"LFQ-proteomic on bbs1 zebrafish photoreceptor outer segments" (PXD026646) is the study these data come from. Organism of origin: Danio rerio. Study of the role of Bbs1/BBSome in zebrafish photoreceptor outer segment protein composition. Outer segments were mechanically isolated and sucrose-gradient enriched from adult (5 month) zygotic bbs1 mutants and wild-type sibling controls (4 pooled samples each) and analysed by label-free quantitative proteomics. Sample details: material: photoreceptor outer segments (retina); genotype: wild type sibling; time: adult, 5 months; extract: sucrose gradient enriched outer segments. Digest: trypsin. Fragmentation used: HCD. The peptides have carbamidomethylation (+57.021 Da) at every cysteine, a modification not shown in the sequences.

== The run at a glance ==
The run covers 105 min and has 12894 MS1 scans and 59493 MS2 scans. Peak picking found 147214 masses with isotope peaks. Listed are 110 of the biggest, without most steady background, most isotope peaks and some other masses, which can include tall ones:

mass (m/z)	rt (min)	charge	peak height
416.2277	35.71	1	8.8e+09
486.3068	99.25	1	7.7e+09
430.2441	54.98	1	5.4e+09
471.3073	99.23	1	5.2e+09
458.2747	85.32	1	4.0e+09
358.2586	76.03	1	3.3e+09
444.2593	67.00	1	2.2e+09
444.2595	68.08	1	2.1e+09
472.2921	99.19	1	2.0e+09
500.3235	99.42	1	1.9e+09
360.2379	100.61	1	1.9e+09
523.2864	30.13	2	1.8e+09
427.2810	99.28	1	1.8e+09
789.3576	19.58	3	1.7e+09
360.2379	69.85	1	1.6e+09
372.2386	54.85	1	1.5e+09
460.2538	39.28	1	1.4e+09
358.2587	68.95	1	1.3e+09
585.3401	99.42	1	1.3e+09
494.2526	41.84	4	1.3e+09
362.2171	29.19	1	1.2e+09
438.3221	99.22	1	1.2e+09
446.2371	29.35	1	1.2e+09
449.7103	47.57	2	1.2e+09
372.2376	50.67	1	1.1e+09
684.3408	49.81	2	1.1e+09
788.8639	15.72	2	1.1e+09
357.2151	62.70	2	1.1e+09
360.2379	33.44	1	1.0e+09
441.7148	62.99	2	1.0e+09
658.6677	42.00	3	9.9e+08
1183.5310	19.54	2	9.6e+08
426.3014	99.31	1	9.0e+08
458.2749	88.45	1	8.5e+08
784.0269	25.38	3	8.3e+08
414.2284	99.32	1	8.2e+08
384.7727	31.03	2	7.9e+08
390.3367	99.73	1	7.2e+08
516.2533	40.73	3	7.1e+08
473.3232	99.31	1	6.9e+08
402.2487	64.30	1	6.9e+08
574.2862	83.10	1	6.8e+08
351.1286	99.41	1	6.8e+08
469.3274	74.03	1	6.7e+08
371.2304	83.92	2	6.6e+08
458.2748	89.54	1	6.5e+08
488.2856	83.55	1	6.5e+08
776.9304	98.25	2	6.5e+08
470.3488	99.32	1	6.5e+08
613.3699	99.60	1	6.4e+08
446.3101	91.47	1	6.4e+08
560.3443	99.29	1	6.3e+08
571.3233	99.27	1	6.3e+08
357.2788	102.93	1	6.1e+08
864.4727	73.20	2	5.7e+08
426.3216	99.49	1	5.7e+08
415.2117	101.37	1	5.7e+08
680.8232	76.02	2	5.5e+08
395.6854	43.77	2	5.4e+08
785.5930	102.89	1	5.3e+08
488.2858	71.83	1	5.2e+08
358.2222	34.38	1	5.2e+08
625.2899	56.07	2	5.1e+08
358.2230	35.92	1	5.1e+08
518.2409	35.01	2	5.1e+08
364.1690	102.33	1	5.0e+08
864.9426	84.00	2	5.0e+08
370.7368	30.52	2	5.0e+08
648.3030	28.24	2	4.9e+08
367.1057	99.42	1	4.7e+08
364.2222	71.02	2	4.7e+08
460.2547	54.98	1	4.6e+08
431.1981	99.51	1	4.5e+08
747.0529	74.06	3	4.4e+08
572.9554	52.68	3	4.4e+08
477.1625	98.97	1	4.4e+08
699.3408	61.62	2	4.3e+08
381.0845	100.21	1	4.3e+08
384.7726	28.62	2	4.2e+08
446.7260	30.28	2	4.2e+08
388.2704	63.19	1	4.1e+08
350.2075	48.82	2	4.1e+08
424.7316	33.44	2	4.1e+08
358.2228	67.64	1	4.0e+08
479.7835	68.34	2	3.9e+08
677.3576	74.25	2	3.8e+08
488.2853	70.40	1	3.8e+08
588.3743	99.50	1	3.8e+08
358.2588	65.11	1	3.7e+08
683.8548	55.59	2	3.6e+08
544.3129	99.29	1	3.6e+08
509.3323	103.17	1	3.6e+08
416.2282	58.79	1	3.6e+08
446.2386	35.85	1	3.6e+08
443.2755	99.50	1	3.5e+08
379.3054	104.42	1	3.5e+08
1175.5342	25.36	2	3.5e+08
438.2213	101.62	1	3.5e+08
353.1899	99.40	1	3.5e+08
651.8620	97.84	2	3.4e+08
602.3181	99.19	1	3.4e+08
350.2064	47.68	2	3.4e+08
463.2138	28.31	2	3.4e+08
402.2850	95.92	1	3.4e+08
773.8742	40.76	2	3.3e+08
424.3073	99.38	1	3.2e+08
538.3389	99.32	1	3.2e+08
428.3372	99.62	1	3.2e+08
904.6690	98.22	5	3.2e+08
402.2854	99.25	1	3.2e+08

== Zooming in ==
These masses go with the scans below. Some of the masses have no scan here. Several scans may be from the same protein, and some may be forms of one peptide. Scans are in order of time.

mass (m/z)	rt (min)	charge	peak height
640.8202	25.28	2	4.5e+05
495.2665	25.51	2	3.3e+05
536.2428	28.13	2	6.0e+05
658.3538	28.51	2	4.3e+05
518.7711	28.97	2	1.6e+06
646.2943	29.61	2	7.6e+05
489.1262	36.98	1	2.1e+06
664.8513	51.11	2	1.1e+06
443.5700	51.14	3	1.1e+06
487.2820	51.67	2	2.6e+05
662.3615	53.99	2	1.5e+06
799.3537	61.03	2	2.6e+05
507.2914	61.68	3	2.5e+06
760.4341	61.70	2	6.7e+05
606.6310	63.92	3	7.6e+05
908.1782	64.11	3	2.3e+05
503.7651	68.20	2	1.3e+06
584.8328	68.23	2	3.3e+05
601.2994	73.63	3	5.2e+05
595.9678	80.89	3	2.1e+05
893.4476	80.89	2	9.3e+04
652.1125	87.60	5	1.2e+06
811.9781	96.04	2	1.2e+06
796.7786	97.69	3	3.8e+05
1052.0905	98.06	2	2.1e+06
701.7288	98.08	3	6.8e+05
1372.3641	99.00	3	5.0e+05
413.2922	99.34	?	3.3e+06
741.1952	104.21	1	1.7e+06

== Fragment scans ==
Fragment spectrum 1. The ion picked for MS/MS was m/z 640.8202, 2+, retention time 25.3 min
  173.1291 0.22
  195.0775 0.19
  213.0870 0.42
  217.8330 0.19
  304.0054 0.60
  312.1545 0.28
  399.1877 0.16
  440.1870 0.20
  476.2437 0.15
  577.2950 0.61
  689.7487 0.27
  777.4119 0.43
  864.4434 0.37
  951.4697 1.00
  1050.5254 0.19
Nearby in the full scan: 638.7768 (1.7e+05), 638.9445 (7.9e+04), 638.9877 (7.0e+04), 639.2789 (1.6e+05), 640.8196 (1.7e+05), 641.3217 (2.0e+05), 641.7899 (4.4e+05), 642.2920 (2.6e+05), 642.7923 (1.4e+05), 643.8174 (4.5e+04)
Assigned peaks: y5 476.24, y6 577.30, y8 777.41, y9 864.44, y10 951.47, y11 1050.53, b2-H2O 213.09, b3-H2O 312.15, b4-H2O 399.19
Possible sequences:
- ETVSSSITGQSGK [0.99]
Protein: Protein piccolo isoform X1 (pcloa, A0AC58J9N3)

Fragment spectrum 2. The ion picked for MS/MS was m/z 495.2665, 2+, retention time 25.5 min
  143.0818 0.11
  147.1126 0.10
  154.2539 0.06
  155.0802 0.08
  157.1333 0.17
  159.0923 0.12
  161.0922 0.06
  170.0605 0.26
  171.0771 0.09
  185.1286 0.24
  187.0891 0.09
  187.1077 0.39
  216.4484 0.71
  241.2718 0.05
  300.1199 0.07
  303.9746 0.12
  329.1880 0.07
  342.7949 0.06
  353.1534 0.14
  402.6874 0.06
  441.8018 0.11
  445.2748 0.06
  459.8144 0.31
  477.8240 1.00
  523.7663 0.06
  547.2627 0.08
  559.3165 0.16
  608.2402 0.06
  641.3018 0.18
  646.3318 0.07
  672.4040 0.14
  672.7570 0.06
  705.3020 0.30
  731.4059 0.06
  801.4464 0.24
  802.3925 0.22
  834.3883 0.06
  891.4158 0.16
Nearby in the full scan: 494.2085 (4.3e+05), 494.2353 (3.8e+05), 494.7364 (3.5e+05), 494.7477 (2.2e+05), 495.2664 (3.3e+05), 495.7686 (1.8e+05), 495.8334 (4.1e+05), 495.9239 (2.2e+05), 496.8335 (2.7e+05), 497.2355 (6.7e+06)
Assigned peaks: y1 147.11, y4 445.27, y5 559.32, y6 672.40, y7 801.45, b2-H2O 171.08, b3-H2O 300.12, a2 161.09
Possible sequences:
- STELNVQAK [0.99]
Protein: Protein piccolo isoform X1 (pcloa, A0AC58J9N3)

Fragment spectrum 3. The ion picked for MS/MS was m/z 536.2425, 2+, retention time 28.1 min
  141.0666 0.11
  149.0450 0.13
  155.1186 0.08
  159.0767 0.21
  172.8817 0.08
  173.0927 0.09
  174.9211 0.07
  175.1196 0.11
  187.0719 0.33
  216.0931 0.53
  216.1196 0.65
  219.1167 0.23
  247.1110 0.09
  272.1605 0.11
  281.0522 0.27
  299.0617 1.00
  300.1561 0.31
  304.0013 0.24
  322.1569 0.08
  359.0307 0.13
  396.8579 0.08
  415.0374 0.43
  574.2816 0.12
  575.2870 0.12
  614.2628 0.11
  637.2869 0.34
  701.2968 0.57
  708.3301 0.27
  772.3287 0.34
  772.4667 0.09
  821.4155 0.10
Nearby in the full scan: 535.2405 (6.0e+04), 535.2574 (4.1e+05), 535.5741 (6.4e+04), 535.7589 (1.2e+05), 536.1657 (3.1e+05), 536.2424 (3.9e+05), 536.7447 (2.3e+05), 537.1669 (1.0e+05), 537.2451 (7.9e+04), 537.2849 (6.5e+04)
Assigned peaks: y1 175.12, y2 322.16, y4 614.26, y5 701.30, y6 772.33, b2 187.07, b3 300.16, y6-CH4SO 708.33, y7-CH4SO 821.42, a2 159.08, a3 272.16
Possible sequences:
- GELASYEM(+15.99)R [0.99]
Protein: Isocitrate dehydrogenase [NAD] subunit, mitochondrial (idh3b, Q6IQR5)

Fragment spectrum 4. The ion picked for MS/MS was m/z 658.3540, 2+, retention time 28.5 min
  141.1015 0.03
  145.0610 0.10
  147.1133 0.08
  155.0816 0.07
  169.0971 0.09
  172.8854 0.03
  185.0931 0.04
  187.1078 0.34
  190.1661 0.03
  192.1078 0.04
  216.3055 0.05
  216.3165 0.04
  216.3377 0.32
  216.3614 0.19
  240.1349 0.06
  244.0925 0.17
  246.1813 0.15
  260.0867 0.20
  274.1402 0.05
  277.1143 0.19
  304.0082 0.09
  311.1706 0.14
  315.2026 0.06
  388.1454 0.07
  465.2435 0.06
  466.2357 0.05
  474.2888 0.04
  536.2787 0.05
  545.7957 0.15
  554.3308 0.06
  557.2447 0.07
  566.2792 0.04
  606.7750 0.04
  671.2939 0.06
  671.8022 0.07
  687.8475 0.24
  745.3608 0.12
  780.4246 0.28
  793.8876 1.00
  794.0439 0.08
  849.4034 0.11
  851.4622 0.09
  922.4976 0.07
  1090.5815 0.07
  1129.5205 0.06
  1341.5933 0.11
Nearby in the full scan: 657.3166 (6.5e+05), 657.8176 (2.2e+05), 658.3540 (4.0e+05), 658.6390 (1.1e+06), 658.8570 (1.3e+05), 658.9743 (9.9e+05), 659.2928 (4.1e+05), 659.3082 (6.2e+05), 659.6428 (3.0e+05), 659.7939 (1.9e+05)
Assigned peaks: y1 147.11, y3 315.20, y6 554.33, y8 780.42, y9 851.46, y10 922.50, y12 1090.58, y12^2 545.80, b2 155.08, b6 465.24, b7 536.28
Possible sequences:
- GPAPAAAPEPAAPAK [0.99]
Protein: Cyclic nucleotide-gated channel beta-3 isoform X2 (cngb3.2, A0A8M3AW53)

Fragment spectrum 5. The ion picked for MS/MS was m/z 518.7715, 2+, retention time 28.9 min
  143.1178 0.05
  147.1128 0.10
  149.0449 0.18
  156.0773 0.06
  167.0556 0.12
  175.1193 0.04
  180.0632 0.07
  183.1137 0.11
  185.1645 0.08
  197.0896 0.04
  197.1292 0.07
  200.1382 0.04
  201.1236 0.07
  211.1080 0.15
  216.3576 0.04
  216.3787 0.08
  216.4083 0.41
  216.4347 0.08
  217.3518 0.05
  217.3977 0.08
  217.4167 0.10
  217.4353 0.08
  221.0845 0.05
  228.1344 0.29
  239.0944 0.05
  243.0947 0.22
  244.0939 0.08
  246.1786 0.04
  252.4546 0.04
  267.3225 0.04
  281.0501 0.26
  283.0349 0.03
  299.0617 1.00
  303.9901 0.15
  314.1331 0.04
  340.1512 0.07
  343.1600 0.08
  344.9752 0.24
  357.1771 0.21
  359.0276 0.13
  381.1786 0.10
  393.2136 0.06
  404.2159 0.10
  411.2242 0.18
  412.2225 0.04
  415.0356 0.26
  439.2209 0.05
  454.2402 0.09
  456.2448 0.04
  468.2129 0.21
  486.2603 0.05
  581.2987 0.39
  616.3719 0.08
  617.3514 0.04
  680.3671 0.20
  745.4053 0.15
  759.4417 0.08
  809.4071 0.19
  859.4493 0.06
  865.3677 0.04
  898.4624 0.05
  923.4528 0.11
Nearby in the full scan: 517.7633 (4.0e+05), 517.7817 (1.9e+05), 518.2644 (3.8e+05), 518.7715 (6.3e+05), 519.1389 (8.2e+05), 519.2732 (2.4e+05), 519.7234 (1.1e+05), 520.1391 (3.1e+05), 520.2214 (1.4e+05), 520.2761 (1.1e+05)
Assigned peaks: y1 147.11, y3 381.18, y4 468.21, y5 581.30, y6 680.37, y7 809.41, y8 923.45, b2 228.13, b3 357.18, b4 456.24, y4-CH4SO 404.22, y7-CH4SO 745.41, y8-CH4SO 859.45, b2-NH3 211.11, b3-NH3 340.15, b4-NH3 439.22, a2 200.14, internal-NEV 343.16
Possible sequences:
- LNEVLSSM(+15.99)K [0.99]
Protein: Isocitrate dehydrogenase [NAD] subunit, mitochondrial (idh3b, Q6IQR5)

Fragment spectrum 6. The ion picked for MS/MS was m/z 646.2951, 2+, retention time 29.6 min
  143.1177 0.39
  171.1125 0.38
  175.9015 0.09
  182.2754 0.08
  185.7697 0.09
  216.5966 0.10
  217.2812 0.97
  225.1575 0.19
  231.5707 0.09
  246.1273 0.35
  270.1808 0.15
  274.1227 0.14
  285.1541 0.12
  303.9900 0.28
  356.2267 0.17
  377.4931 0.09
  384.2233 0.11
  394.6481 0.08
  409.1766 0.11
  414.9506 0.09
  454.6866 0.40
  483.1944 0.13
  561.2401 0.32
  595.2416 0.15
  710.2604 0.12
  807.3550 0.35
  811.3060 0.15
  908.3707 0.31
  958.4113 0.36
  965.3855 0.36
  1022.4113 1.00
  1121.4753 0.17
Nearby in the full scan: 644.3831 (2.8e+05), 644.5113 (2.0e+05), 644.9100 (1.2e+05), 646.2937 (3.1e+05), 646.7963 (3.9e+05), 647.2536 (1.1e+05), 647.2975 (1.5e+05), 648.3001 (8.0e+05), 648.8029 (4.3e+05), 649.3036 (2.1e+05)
Assigned peaks: y3 409.18, y5 595.24, y6 710.26, y7 811.31, y8 908.37, y8^2 454.69, y9 965.39, y9^2 483.19, y10 1022.41, y11 1121.48, y11^2 561.24, b2 171.11, b3 270.18, b5 384.22, y10-CH4SO 958.41, a2 143.12, a5 356.23
Possible sequences:
- GLVGGPTDADM(+15.99)DK [0.99]
Protein: Cystatin C (amyloid angiopathy and cerebral hemorrhage) (cst3, B8A4C9)

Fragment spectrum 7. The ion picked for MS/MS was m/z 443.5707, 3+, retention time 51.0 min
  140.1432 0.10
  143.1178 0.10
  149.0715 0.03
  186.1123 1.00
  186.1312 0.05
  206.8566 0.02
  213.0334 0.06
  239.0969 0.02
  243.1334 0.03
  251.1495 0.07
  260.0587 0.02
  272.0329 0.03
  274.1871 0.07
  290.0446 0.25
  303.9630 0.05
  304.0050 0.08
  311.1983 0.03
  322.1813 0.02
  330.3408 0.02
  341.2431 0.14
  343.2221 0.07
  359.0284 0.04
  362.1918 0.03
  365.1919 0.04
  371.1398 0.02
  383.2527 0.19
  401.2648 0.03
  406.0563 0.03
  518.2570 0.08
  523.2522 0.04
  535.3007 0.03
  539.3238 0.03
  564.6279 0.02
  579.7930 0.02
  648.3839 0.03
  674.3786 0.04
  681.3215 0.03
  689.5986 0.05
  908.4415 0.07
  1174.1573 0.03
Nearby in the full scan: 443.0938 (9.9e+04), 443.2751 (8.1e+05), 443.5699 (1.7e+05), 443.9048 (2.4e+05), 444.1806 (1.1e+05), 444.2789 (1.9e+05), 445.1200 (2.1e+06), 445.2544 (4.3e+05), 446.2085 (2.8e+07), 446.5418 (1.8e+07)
Assigned peaks: y2 274.19, y4 518.26, y5 681.32, y7 908.44, y8^2 523.25, y9^2 579.79, b5 535.30, b6 648.38, a2 143.12
Possible sequences:
- AVLHNIYDEVR [0.99]
Protein: glycogenin glucosyltransferase (gyg1b, Q6IQP1)

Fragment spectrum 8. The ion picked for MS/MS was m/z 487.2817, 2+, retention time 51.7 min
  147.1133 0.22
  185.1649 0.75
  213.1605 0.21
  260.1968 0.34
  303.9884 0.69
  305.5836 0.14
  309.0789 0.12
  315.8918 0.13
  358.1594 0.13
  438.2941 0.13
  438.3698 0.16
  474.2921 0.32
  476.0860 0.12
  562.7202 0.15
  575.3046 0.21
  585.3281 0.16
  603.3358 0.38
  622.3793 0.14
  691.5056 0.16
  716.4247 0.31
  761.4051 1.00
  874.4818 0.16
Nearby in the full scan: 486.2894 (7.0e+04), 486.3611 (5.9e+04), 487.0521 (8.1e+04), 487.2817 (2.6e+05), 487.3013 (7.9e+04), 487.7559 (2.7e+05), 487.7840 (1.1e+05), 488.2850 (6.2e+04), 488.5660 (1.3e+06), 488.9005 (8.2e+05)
Assigned peaks: y1 147.11, y2 260.20, y5 575.30, y7 761.41, y8 874.48, b2 213.16, a2 185.16, internal-EDL 358.16
Possible sequences:
- VLSVAEDLK [0.98]
Protein: Peptidyl-prolyl cis-trans isomerase D (ppid, Q6IQL7)

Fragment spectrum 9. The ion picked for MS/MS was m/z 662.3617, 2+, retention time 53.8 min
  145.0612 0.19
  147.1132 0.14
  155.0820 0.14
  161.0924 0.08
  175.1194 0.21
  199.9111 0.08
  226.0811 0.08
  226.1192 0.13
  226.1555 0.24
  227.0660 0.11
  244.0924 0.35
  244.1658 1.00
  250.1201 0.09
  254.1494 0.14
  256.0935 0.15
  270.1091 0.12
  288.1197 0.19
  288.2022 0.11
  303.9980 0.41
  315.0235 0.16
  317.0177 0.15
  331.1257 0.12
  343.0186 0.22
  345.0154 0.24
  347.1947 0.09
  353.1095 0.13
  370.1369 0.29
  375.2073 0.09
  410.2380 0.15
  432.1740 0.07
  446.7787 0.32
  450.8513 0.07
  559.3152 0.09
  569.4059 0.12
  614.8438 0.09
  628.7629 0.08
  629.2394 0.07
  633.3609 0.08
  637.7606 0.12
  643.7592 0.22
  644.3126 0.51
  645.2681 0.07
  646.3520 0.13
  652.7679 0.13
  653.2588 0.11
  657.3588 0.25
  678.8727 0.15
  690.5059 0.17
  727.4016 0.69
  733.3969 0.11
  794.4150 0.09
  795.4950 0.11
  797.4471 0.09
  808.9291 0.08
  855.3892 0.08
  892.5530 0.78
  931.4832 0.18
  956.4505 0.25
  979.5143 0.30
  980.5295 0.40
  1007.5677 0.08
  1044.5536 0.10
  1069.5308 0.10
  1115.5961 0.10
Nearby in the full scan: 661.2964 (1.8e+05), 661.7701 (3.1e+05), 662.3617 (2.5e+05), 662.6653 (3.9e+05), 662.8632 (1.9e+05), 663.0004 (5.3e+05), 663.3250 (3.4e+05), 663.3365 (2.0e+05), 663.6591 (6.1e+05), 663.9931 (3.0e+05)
Assigned peaks: y1 147.11, y5 569.41, y7 795.50, y8 892.55, y8^2 446.78, y9 1007.57, b4 432.17, y10-H2O^2 559.32, a2 161.09
Possible sequences:
- TSQDPPEPIVLK [0.75]
- anything else [0.25]
Protein: Neuroplastin (nptnb, Q6NZV3), if the peptide is right

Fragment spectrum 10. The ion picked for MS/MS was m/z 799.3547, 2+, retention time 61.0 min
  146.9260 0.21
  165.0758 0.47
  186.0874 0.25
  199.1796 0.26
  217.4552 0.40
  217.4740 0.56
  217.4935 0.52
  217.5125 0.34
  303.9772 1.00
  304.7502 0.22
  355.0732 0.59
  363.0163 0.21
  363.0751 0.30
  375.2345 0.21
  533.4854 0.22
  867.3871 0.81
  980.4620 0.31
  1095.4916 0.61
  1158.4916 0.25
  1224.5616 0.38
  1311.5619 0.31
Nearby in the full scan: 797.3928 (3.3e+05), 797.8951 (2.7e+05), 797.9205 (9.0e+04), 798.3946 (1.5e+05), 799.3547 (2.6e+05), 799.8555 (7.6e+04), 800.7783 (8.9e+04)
Assigned peaks: y3 375.23, y7 867.39, y8 980.46, y9 1095.49, y10 1224.56, y11 1311.56, b2 186.09
Possible sequences:
- ANTSEDIDFDDLSR [0.99]
Protein: IST1 homolog (ist1, Q7ZVT1)

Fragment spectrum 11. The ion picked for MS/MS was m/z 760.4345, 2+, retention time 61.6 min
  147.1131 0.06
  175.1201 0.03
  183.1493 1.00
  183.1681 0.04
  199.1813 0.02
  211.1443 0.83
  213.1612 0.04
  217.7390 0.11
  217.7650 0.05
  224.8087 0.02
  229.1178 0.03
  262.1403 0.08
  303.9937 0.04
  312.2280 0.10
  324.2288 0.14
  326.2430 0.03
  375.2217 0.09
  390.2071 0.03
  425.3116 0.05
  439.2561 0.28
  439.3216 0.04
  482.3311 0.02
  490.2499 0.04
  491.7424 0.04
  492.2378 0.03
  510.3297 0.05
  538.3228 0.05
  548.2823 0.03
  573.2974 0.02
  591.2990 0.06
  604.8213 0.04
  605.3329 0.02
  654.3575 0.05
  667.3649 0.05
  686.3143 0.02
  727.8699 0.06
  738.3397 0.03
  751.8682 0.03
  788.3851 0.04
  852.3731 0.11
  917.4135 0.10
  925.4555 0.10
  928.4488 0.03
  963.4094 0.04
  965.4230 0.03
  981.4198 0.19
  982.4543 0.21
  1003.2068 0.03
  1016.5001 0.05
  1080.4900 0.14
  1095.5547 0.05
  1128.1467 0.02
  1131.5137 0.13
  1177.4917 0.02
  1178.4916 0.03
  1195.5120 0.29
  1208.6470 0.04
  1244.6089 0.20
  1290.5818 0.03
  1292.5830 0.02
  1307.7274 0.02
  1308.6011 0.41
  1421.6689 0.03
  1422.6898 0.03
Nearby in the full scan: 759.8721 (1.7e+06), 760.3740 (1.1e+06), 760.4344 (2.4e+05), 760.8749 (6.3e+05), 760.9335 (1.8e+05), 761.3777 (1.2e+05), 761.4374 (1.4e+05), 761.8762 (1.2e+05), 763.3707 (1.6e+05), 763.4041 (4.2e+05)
Assigned peaks: y1 175.12, y3 390.21, y8 925.46, y9 982.45, y9^2 491.74, y10 1095.55, y10^2 548.28, y11 1208.65, y11^2 604.82, y12 1307.73, y12^2 654.36, b2 213.16, b3 312.23, b4 425.31
Possible sequences:
- LVVLIGPHVSDQSR [0.90]
Protein: glycogenin glucosyltransferase (gyg1b, Q6IQP1)
Likely also present: PIIDVENM(+15.99)TDLDK, 2+, precursor 759.87. Ions: y1 147.11, b2 211.14, y2 262.14, b3 324.23, y3 375.22, b4 439.26, y4 490.25, b5 538.32, y5 591.30, b6 667.36, y6 738.34, y7 852.37, b8 928.45, y8 981.42, y9 1080.49, y10 1195.51, y11 1308.60

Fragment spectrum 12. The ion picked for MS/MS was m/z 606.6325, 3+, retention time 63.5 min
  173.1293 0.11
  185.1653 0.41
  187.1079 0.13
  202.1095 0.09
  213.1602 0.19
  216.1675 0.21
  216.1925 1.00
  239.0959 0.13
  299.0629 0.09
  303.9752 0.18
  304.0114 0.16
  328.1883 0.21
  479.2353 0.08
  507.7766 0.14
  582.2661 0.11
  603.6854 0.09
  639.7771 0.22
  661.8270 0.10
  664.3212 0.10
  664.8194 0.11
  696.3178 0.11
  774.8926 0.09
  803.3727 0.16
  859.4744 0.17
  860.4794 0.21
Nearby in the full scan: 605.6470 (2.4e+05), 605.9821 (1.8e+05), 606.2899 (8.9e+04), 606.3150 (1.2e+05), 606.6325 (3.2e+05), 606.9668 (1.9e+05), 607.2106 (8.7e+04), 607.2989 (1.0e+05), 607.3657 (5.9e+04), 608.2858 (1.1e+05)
Assigned peaks: y11^2 582.27, y12^2 639.78, y13^2 696.32, y15^2 803.37, b2 213.16, b3 328.19, y13-CH4SO^2 664.32, a2 185.17, y13-CH4SO^2 isotope 664.82
Possible sequences:
- LVDVLDSGDAAHLAM(+15.99)M(+15.99)K [0.90]
Protein: glycogenin glucosyltransferase (gyg1b, Q6IQP1)

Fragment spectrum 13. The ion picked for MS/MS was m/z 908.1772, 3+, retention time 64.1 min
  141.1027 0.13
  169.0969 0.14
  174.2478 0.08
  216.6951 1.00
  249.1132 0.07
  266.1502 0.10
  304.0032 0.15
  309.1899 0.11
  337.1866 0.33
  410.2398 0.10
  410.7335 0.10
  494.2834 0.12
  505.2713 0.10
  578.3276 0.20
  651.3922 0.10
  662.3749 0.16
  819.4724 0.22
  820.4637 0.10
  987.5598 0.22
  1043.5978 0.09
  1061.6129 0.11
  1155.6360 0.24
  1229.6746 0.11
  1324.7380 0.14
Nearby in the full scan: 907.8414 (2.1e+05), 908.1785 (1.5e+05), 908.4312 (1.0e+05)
Assigned peaks: y9 819.47, y9^2 410.24, y11 987.56, y11^2 494.28, y13 1155.64, y13^2 578.33, y15^2 662.37, b14 1229.67, b12-H2O 1043.60, internal-PAP 266.15, internal-PAPA 337.19
Possible sequences:
- IIGGPTVGPTPAPAPAPAPAPAPAPAPAPAK at M+2 [0.60]
- anything else [0.40]
Protein: Cyclic nucleotide-gated channel beta-3 isoform X2 (cngb3.2, A0A8M3AW53), if the peptide is right

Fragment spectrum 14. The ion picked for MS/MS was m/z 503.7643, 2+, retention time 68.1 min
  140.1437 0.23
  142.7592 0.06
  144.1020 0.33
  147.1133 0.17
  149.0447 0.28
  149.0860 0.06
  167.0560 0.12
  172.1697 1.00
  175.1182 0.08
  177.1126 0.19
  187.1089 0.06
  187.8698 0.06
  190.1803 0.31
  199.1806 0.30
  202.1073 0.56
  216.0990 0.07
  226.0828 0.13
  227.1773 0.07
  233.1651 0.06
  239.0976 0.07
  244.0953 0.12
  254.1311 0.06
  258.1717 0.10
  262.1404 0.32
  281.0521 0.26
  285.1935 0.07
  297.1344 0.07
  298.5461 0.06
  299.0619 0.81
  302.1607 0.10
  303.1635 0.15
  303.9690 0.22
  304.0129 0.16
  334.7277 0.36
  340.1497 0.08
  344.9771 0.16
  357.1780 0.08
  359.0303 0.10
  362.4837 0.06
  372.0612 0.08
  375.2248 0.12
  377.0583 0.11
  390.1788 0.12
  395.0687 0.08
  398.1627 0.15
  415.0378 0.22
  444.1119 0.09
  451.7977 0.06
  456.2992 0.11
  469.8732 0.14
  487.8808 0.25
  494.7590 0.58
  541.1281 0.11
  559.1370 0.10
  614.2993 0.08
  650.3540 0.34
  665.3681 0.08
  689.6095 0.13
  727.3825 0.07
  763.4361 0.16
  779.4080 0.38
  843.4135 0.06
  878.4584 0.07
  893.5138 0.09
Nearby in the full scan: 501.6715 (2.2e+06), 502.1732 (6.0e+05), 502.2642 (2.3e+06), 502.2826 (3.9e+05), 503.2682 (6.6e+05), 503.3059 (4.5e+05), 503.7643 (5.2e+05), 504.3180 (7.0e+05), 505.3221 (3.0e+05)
Assigned peaks: y1 147.11, y2 262.14, y3 375.22, y6 650.35, y7 763.44, y8 878.46, b2 244.10, b3 357.18, b2-H2O 226.08, b3-NH3 340.15, b6-H2O 614.30, b7-H2O 727.38, a2 216.10, precursor-H2O^2 494.76
Possible sequences:
- QDLFGALDK [0.99]
Protein: Hydroxyacyl-coenzyme A dehydrogenase, mitochondrial (hadh, Q6DI22)

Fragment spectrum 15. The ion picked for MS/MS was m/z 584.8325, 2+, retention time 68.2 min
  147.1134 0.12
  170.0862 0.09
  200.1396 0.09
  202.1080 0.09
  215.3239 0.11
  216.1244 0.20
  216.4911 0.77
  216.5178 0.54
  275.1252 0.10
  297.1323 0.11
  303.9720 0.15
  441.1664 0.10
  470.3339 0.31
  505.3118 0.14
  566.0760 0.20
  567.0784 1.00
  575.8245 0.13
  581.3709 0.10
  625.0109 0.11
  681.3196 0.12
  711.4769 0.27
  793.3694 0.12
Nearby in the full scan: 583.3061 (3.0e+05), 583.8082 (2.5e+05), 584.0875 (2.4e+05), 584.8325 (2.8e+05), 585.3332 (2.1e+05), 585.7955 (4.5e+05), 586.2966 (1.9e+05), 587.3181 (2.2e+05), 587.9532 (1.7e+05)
Assigned peaks: y1 147.11, y4 470.33, y6 711.48, y5-NH3 581.37, b4-NH3 441.17, b6-H2O 681.32, precursor-H2O^2 575.82
Possible sequences:
- QDDVLQPLIK [0.85]
- anything else [0.15]
Protein: Protein piccolo isoform X1 (pcloa, A0AC58J9N3)

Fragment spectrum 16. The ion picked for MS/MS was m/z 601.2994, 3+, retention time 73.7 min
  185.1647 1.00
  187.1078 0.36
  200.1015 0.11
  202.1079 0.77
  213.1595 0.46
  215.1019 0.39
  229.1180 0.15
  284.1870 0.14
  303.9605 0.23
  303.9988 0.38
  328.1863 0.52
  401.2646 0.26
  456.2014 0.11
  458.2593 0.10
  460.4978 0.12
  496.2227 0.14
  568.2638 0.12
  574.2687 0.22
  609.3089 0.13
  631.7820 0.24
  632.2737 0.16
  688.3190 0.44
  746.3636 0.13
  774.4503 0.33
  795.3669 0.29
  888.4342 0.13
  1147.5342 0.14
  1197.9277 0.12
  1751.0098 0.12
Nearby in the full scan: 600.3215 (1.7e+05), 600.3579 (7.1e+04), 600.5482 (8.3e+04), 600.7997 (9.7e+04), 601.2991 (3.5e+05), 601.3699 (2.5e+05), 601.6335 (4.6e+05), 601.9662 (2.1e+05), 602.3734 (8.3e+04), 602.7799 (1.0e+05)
Relative to scan 12, this peptide measures about 16.00 Da lighter. The peaks in common include that scan's b2 and b3. Moved by the same mass, divided by the ion's charge: that scan's y11^2 to 574.27, y12^2 to 631.78, y13^2 to 688.32, y15^2 to 795.37.
Assigned peaks: y4 496.22, y5 609.31, y6 746.36, y8 888.43, y11 1147.53, y11^2 574.27, y12^2 631.78, y13^2 688.32, y15^2 795.37, b2 213.16, b3 328.19, a2 185.16, internal-VD-CO 187.11, internal-VD 215.10, internal-LD 229.12
Possible sequences:
- LVDVLDSGDAAHLAMM(+15.99)K [0.50]
- LVDVLDSGDAAHLAM(+15.99)MK [0.45]
Protein: glycogenin glucosyltransferase (gyg1b, Q6IQP1)

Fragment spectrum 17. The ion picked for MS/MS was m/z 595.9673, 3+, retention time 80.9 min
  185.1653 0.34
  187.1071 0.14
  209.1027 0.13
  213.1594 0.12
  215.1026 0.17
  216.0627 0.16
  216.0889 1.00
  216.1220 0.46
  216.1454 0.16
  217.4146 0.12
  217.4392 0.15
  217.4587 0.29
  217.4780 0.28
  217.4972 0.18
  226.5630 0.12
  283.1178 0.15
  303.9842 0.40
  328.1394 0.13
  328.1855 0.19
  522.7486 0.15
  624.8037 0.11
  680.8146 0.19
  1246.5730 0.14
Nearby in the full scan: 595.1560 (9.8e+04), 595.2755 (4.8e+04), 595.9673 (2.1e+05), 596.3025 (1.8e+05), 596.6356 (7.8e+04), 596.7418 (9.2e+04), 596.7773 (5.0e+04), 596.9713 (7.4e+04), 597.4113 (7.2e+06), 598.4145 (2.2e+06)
Assigned peaks: y10^2 522.75, y12 1246.57, b2 213.16, b3 328.19, a2 185.17
Possible sequences:
- LVDVLDSGDAAHLAMMK [0.90]
Protein: glycogenin glucosyltransferase (gyg1b, Q6IQP1)

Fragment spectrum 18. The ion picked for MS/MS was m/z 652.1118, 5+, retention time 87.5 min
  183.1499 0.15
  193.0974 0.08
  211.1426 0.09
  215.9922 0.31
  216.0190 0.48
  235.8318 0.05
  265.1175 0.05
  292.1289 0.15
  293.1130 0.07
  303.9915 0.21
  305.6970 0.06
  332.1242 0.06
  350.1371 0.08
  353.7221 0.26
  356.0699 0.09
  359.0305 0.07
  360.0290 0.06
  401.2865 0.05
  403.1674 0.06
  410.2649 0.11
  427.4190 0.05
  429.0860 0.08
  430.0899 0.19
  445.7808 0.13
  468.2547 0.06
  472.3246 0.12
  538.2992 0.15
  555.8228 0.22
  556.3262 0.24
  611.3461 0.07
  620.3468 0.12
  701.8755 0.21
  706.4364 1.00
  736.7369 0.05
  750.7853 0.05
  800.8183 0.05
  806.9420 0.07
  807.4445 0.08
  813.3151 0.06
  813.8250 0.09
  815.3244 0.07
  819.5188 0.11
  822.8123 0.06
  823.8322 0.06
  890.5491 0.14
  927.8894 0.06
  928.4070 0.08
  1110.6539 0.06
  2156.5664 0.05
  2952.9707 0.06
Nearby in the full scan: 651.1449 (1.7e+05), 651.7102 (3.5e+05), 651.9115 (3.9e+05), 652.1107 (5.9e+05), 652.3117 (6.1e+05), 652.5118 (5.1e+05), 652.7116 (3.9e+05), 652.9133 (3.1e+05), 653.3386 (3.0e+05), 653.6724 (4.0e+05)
Assigned peaks: y4 472.32, y6 706.44, y6^2 353.72, y7 819.52, y7^2 410.26, b2 211.14, a2 183.15, internal-ICE 403.17
Possible sequences:
- PICEDCSAVNMFMEGFHDALLLYAIALR [0.60]
- anything else [0.40]
Protein: Natriuretic peptide receptor 3 (npr3, A0A2R8RSJ1), if the peptide is right

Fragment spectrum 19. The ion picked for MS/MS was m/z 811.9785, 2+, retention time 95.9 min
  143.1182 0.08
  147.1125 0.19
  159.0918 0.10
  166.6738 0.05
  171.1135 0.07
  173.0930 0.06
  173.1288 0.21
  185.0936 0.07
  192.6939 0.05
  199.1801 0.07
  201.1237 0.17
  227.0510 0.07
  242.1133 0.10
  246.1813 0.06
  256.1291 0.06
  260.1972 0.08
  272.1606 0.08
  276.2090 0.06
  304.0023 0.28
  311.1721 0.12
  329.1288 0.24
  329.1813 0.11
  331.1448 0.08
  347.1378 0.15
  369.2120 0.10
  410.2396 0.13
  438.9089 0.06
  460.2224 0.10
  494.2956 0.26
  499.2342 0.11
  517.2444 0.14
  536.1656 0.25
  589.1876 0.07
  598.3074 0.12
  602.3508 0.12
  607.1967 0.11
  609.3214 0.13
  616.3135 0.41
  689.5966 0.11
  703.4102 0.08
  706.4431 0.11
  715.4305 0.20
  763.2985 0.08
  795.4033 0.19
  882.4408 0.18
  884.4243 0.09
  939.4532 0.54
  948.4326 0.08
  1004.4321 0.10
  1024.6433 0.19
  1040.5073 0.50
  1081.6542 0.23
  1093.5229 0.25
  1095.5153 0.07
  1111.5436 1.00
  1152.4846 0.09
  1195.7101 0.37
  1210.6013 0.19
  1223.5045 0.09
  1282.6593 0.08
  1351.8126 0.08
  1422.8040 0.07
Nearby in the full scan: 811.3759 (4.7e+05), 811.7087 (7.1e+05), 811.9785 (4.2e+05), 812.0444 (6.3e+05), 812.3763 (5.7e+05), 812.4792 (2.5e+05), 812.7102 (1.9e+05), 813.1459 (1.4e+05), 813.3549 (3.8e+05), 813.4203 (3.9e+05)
Assigned peaks: y1 147.11, y2 246.18, y5 602.35, y6 715.43, y9 1024.64, y10 1081.65, y11 1195.71, y13 1351.81, b2 201.12, b3 272.16, b4 329.18, y14-NH3^2 703.41, b4-H2O 311.17, b5-H2O 410.24, a2 173.13
Possible sequences:
- TVAGVNGPLVILDQVK [0.99]
Protein: a variant or close relative of Vacuolar proton pump subunit B (atp6v1ba, Q8QHA7)
Likely also present: VSCLGVTDDGM(+15.99)AVATGSWDSFLK, 3+, precursor 811.38. Ions: y2 260.20, b3 347.14, b4 460.22, y4 494.30, b5 517.24, y5 609.32, b6 616.31, y6 795.40, y7 882.44, y8 939.45, b10 1004.43, y9 1040.51, y10 1111.54

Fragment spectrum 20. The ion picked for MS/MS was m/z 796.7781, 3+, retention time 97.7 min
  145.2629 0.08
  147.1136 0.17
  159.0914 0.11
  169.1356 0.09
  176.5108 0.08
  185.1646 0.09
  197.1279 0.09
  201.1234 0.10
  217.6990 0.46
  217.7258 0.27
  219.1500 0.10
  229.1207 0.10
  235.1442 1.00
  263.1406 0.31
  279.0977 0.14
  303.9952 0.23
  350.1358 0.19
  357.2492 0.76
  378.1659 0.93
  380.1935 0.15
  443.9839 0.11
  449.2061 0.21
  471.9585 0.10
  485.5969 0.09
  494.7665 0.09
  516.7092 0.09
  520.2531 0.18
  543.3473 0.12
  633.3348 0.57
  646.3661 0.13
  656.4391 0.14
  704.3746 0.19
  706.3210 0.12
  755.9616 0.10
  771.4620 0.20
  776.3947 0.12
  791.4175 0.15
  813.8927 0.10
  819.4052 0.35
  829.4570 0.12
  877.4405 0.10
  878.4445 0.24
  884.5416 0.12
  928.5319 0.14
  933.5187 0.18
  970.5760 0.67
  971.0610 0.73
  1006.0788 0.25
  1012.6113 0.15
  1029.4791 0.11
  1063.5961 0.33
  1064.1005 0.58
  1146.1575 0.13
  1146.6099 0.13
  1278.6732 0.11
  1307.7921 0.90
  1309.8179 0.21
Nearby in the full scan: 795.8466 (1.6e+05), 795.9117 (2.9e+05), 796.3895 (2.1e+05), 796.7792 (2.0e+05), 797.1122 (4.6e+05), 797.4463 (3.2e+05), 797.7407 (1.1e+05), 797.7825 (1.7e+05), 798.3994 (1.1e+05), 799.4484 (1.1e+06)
Assigned peaks: y1 147.11, y3 357.25, y5 543.35, y6 656.44, y7 771.46, y8 884.54, y9 1012.61, y12 1307.79, y18^2 970.58, y19^2 1006.08, y20^2 1063.60, b2 263.14, b3 378.17, b4 449.21, a2 235.14, internal-PV-CO 169.14, internal-PV 197.13, internal-LS 201.12, internal-VE 229.12, internal-YD 279.10, internal-YDA 350.14, internal-EHI 380.19, internal-PGVEH 520.25, internal-PGVEHI 633.33, y20^2 isotope 1064.10
Possible sequences:
- VYDAPGVEHIPVVQIDLSVPLK [0.99]
Protein: AP-3 complex subunit delta-1 (ap3d1, A0A8M3AM99)

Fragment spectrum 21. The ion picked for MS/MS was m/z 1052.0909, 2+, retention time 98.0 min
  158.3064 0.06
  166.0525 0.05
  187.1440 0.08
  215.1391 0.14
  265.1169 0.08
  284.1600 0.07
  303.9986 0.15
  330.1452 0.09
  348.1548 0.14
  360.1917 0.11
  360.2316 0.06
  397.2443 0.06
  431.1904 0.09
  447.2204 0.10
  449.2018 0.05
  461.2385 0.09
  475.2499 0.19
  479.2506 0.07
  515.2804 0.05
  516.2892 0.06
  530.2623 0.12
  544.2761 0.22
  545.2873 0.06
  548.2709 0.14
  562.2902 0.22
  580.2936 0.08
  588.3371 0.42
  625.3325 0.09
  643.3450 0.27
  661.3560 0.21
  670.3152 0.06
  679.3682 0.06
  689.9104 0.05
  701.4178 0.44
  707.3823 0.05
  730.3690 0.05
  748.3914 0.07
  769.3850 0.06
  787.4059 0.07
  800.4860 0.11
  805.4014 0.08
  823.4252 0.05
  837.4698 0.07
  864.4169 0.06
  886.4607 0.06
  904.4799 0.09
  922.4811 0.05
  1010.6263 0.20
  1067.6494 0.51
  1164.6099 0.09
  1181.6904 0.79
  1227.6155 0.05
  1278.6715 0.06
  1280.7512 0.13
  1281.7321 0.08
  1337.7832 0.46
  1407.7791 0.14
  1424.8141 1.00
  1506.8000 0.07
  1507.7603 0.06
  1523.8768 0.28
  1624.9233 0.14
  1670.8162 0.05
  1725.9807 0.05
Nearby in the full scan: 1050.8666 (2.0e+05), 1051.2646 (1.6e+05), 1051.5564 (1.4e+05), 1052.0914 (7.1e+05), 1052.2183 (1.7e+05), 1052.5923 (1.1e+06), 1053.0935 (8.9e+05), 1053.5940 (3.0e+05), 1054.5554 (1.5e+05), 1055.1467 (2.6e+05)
Assigned peaks: y4 475.25, y5 588.34, y6 701.42, y7 800.49, y9 1010.63, y10 1067.65, y11 1181.69, y12 1280.75, y13 1337.78, y14 1424.81, y15 1523.88, y16 1624.92, y17 1725.98, b2 215.14, b4 479.25, b5 580.29, b6 679.37, b8 823.43, b9 922.48, y14-NH3 1407.78, b3-H2O 360.19, b4-H2O 461.24, b5-H2O 562.29, b6-H2O 661.36, b7-H2O 748.39, b8-H2O 805.40, b9-H2O 904.48, a2 187.14, internal-TY 265.12
Possible sequences:
- LTYTTVSGVNGPLVILDNVK [0.99]
Protein: Vacuolar proton pump subunit B (atp6v1ba, Q8QHA7)

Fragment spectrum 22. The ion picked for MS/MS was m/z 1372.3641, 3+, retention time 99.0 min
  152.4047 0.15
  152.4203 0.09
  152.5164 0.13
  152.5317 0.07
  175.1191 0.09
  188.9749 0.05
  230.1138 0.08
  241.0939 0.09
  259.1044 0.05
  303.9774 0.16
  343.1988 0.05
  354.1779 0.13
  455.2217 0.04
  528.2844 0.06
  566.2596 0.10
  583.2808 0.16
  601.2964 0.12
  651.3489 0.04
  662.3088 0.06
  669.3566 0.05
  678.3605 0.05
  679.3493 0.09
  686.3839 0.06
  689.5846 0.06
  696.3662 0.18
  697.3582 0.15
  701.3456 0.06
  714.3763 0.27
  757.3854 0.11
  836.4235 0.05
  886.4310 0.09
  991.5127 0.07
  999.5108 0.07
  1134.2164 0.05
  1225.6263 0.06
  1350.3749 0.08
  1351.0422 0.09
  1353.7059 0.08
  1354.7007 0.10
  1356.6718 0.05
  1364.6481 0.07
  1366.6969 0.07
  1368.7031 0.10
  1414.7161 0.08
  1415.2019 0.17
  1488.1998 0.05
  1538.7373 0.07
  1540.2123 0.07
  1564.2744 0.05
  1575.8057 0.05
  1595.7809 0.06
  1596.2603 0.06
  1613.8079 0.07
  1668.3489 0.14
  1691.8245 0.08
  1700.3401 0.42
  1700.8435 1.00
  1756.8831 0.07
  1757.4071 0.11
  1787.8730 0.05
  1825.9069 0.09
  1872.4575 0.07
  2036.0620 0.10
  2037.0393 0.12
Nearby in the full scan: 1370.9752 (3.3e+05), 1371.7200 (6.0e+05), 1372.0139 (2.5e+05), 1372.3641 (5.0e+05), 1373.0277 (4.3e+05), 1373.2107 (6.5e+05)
Assigned peaks: y1 175.12, y5 651.35, y7 836.42, y14 1613.81, y16 1825.91, y18 2036.06, y25^2 1414.72, y26^2 1488.20, y27^2 1538.74, y30^2 1700.34, y31^2 1756.88, b3 259.10, b6 601.30, b7 714.38, y14-H2O 1595.78, y30-CH4SO^2 1668.35, y30-NH3^2 1691.82, b3-H2O 241.09, b4-H2O 354.18, b5-H2O 455.22, b6-H2O 583.28, b7-H2O 696.37, b7-NH3 697.36, a7 686.38, internal-ITQ 343.20, y30^2 isotope 1700.84
Possible sequences:
- NGSITQIPILTM(+15.99)PNDDITHPIPDLTGYITEGQVYVDR at M+2 [0.90]
Protein: Vacuolar proton pump subunit B (atp6v1ba, Q8QHA7)

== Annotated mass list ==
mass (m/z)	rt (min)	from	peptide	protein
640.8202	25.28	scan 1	ETVSSSITGQSGK	pcloa
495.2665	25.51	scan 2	STELNVQAK	pcloa
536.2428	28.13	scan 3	GELASYEM(+15.99)R	idh3b
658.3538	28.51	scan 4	GPAPAAAPEPAAPAK	cngb3.2
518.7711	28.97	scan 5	LNEVLSSM(+15.99)K	idh3b
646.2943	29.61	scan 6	GLVGGPTDADM(+15.99)DK	cst3
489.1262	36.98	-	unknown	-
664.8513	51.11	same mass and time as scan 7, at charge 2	AVLHNIYDEVR	gyg1b
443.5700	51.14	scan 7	AVLHNIYDEVR	gyg1b
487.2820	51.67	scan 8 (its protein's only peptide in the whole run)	VLSVAEDLK	ppid (rests on one peptide)
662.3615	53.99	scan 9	TSQDPPEPIVLK (uncertain)	nptnb, if the peptide is right
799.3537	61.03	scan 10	ANTSEDIDFDDLSR	ist1
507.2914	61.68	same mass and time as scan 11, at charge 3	LVVLIGPHVSDQSR	gyg1b
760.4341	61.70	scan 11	LVVLIGPHVSDQSR	gyg1b
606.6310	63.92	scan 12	LVDVLDSGDAAHLAM(+15.99)M(+15.99)K	gyg1b
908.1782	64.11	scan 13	IIGGPTVGPTPAPAPAPAPAPAPAPAPAPAK at M+2 (uncertain)	cngb3.2, if the peptide is right
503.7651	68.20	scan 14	QDLFGALDK	hadh
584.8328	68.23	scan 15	QDDVLQPLIK	pcloa
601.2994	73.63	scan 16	LVDVLDSGDAAHLAMM(+15.99)K (site uncertain)	gyg1b
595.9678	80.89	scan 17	LVDVLDSGDAAHLAMMK	gyg1b
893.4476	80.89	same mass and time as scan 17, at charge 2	LVDVLDSGDAAHLAMMK	gyg1b
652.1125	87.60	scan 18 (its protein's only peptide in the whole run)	PICEDCSAVNMFMEGFHDALLLYAIALR (uncertain)	npr3, if the peptide is right (rests on one peptide)
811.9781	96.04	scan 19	TVAGVNGPLVILDQVK	a variant or close relative of atp6v1ba
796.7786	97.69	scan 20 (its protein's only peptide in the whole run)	VYDAPGVEHIPVVQIDLSVPLK	ap3d1 (rests on one peptide)
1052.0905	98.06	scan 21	LTYTTVSGVNGPLVILDNVK	atp6v1ba
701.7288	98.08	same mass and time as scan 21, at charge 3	LTYTTVSGVNGPLVILDNVK	atp6v1ba
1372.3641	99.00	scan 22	NGSITQIPILTM(+15.99)PNDDITHPIPDLTGYITEGQVYVDR at M+2	atp6v1ba
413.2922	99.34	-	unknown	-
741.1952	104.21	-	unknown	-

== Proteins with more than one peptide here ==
- Scans 1, 2 and 15: 3 peptides of Protein piccolo isoform X1 (pcloa, A0AC58J9N3). These scans cover residues 362-370, 1552-1561 and 2150-2162 of its 4953 residues.
- Scans 3 and 5: 2 peptides of Isocitrate dehydrogenase [NAD] subunit, mitochondrial (idh3b, Q6IQR5). These scans cover residues 97-105 and 123-131 of its 382 residues.
- Scans 7, 11, 12, 16 and 17: 3 peptides of glycogenin glucosyltransferase (gyg1b, Q6IQP1). These scans cover residues 36-77 of its 321 residues.
- Scans 19, 21 and 22: 3 peptides of Vacuolar proton pump subunit B (atp6v1ba, Q8QHA7) or of its close relatives.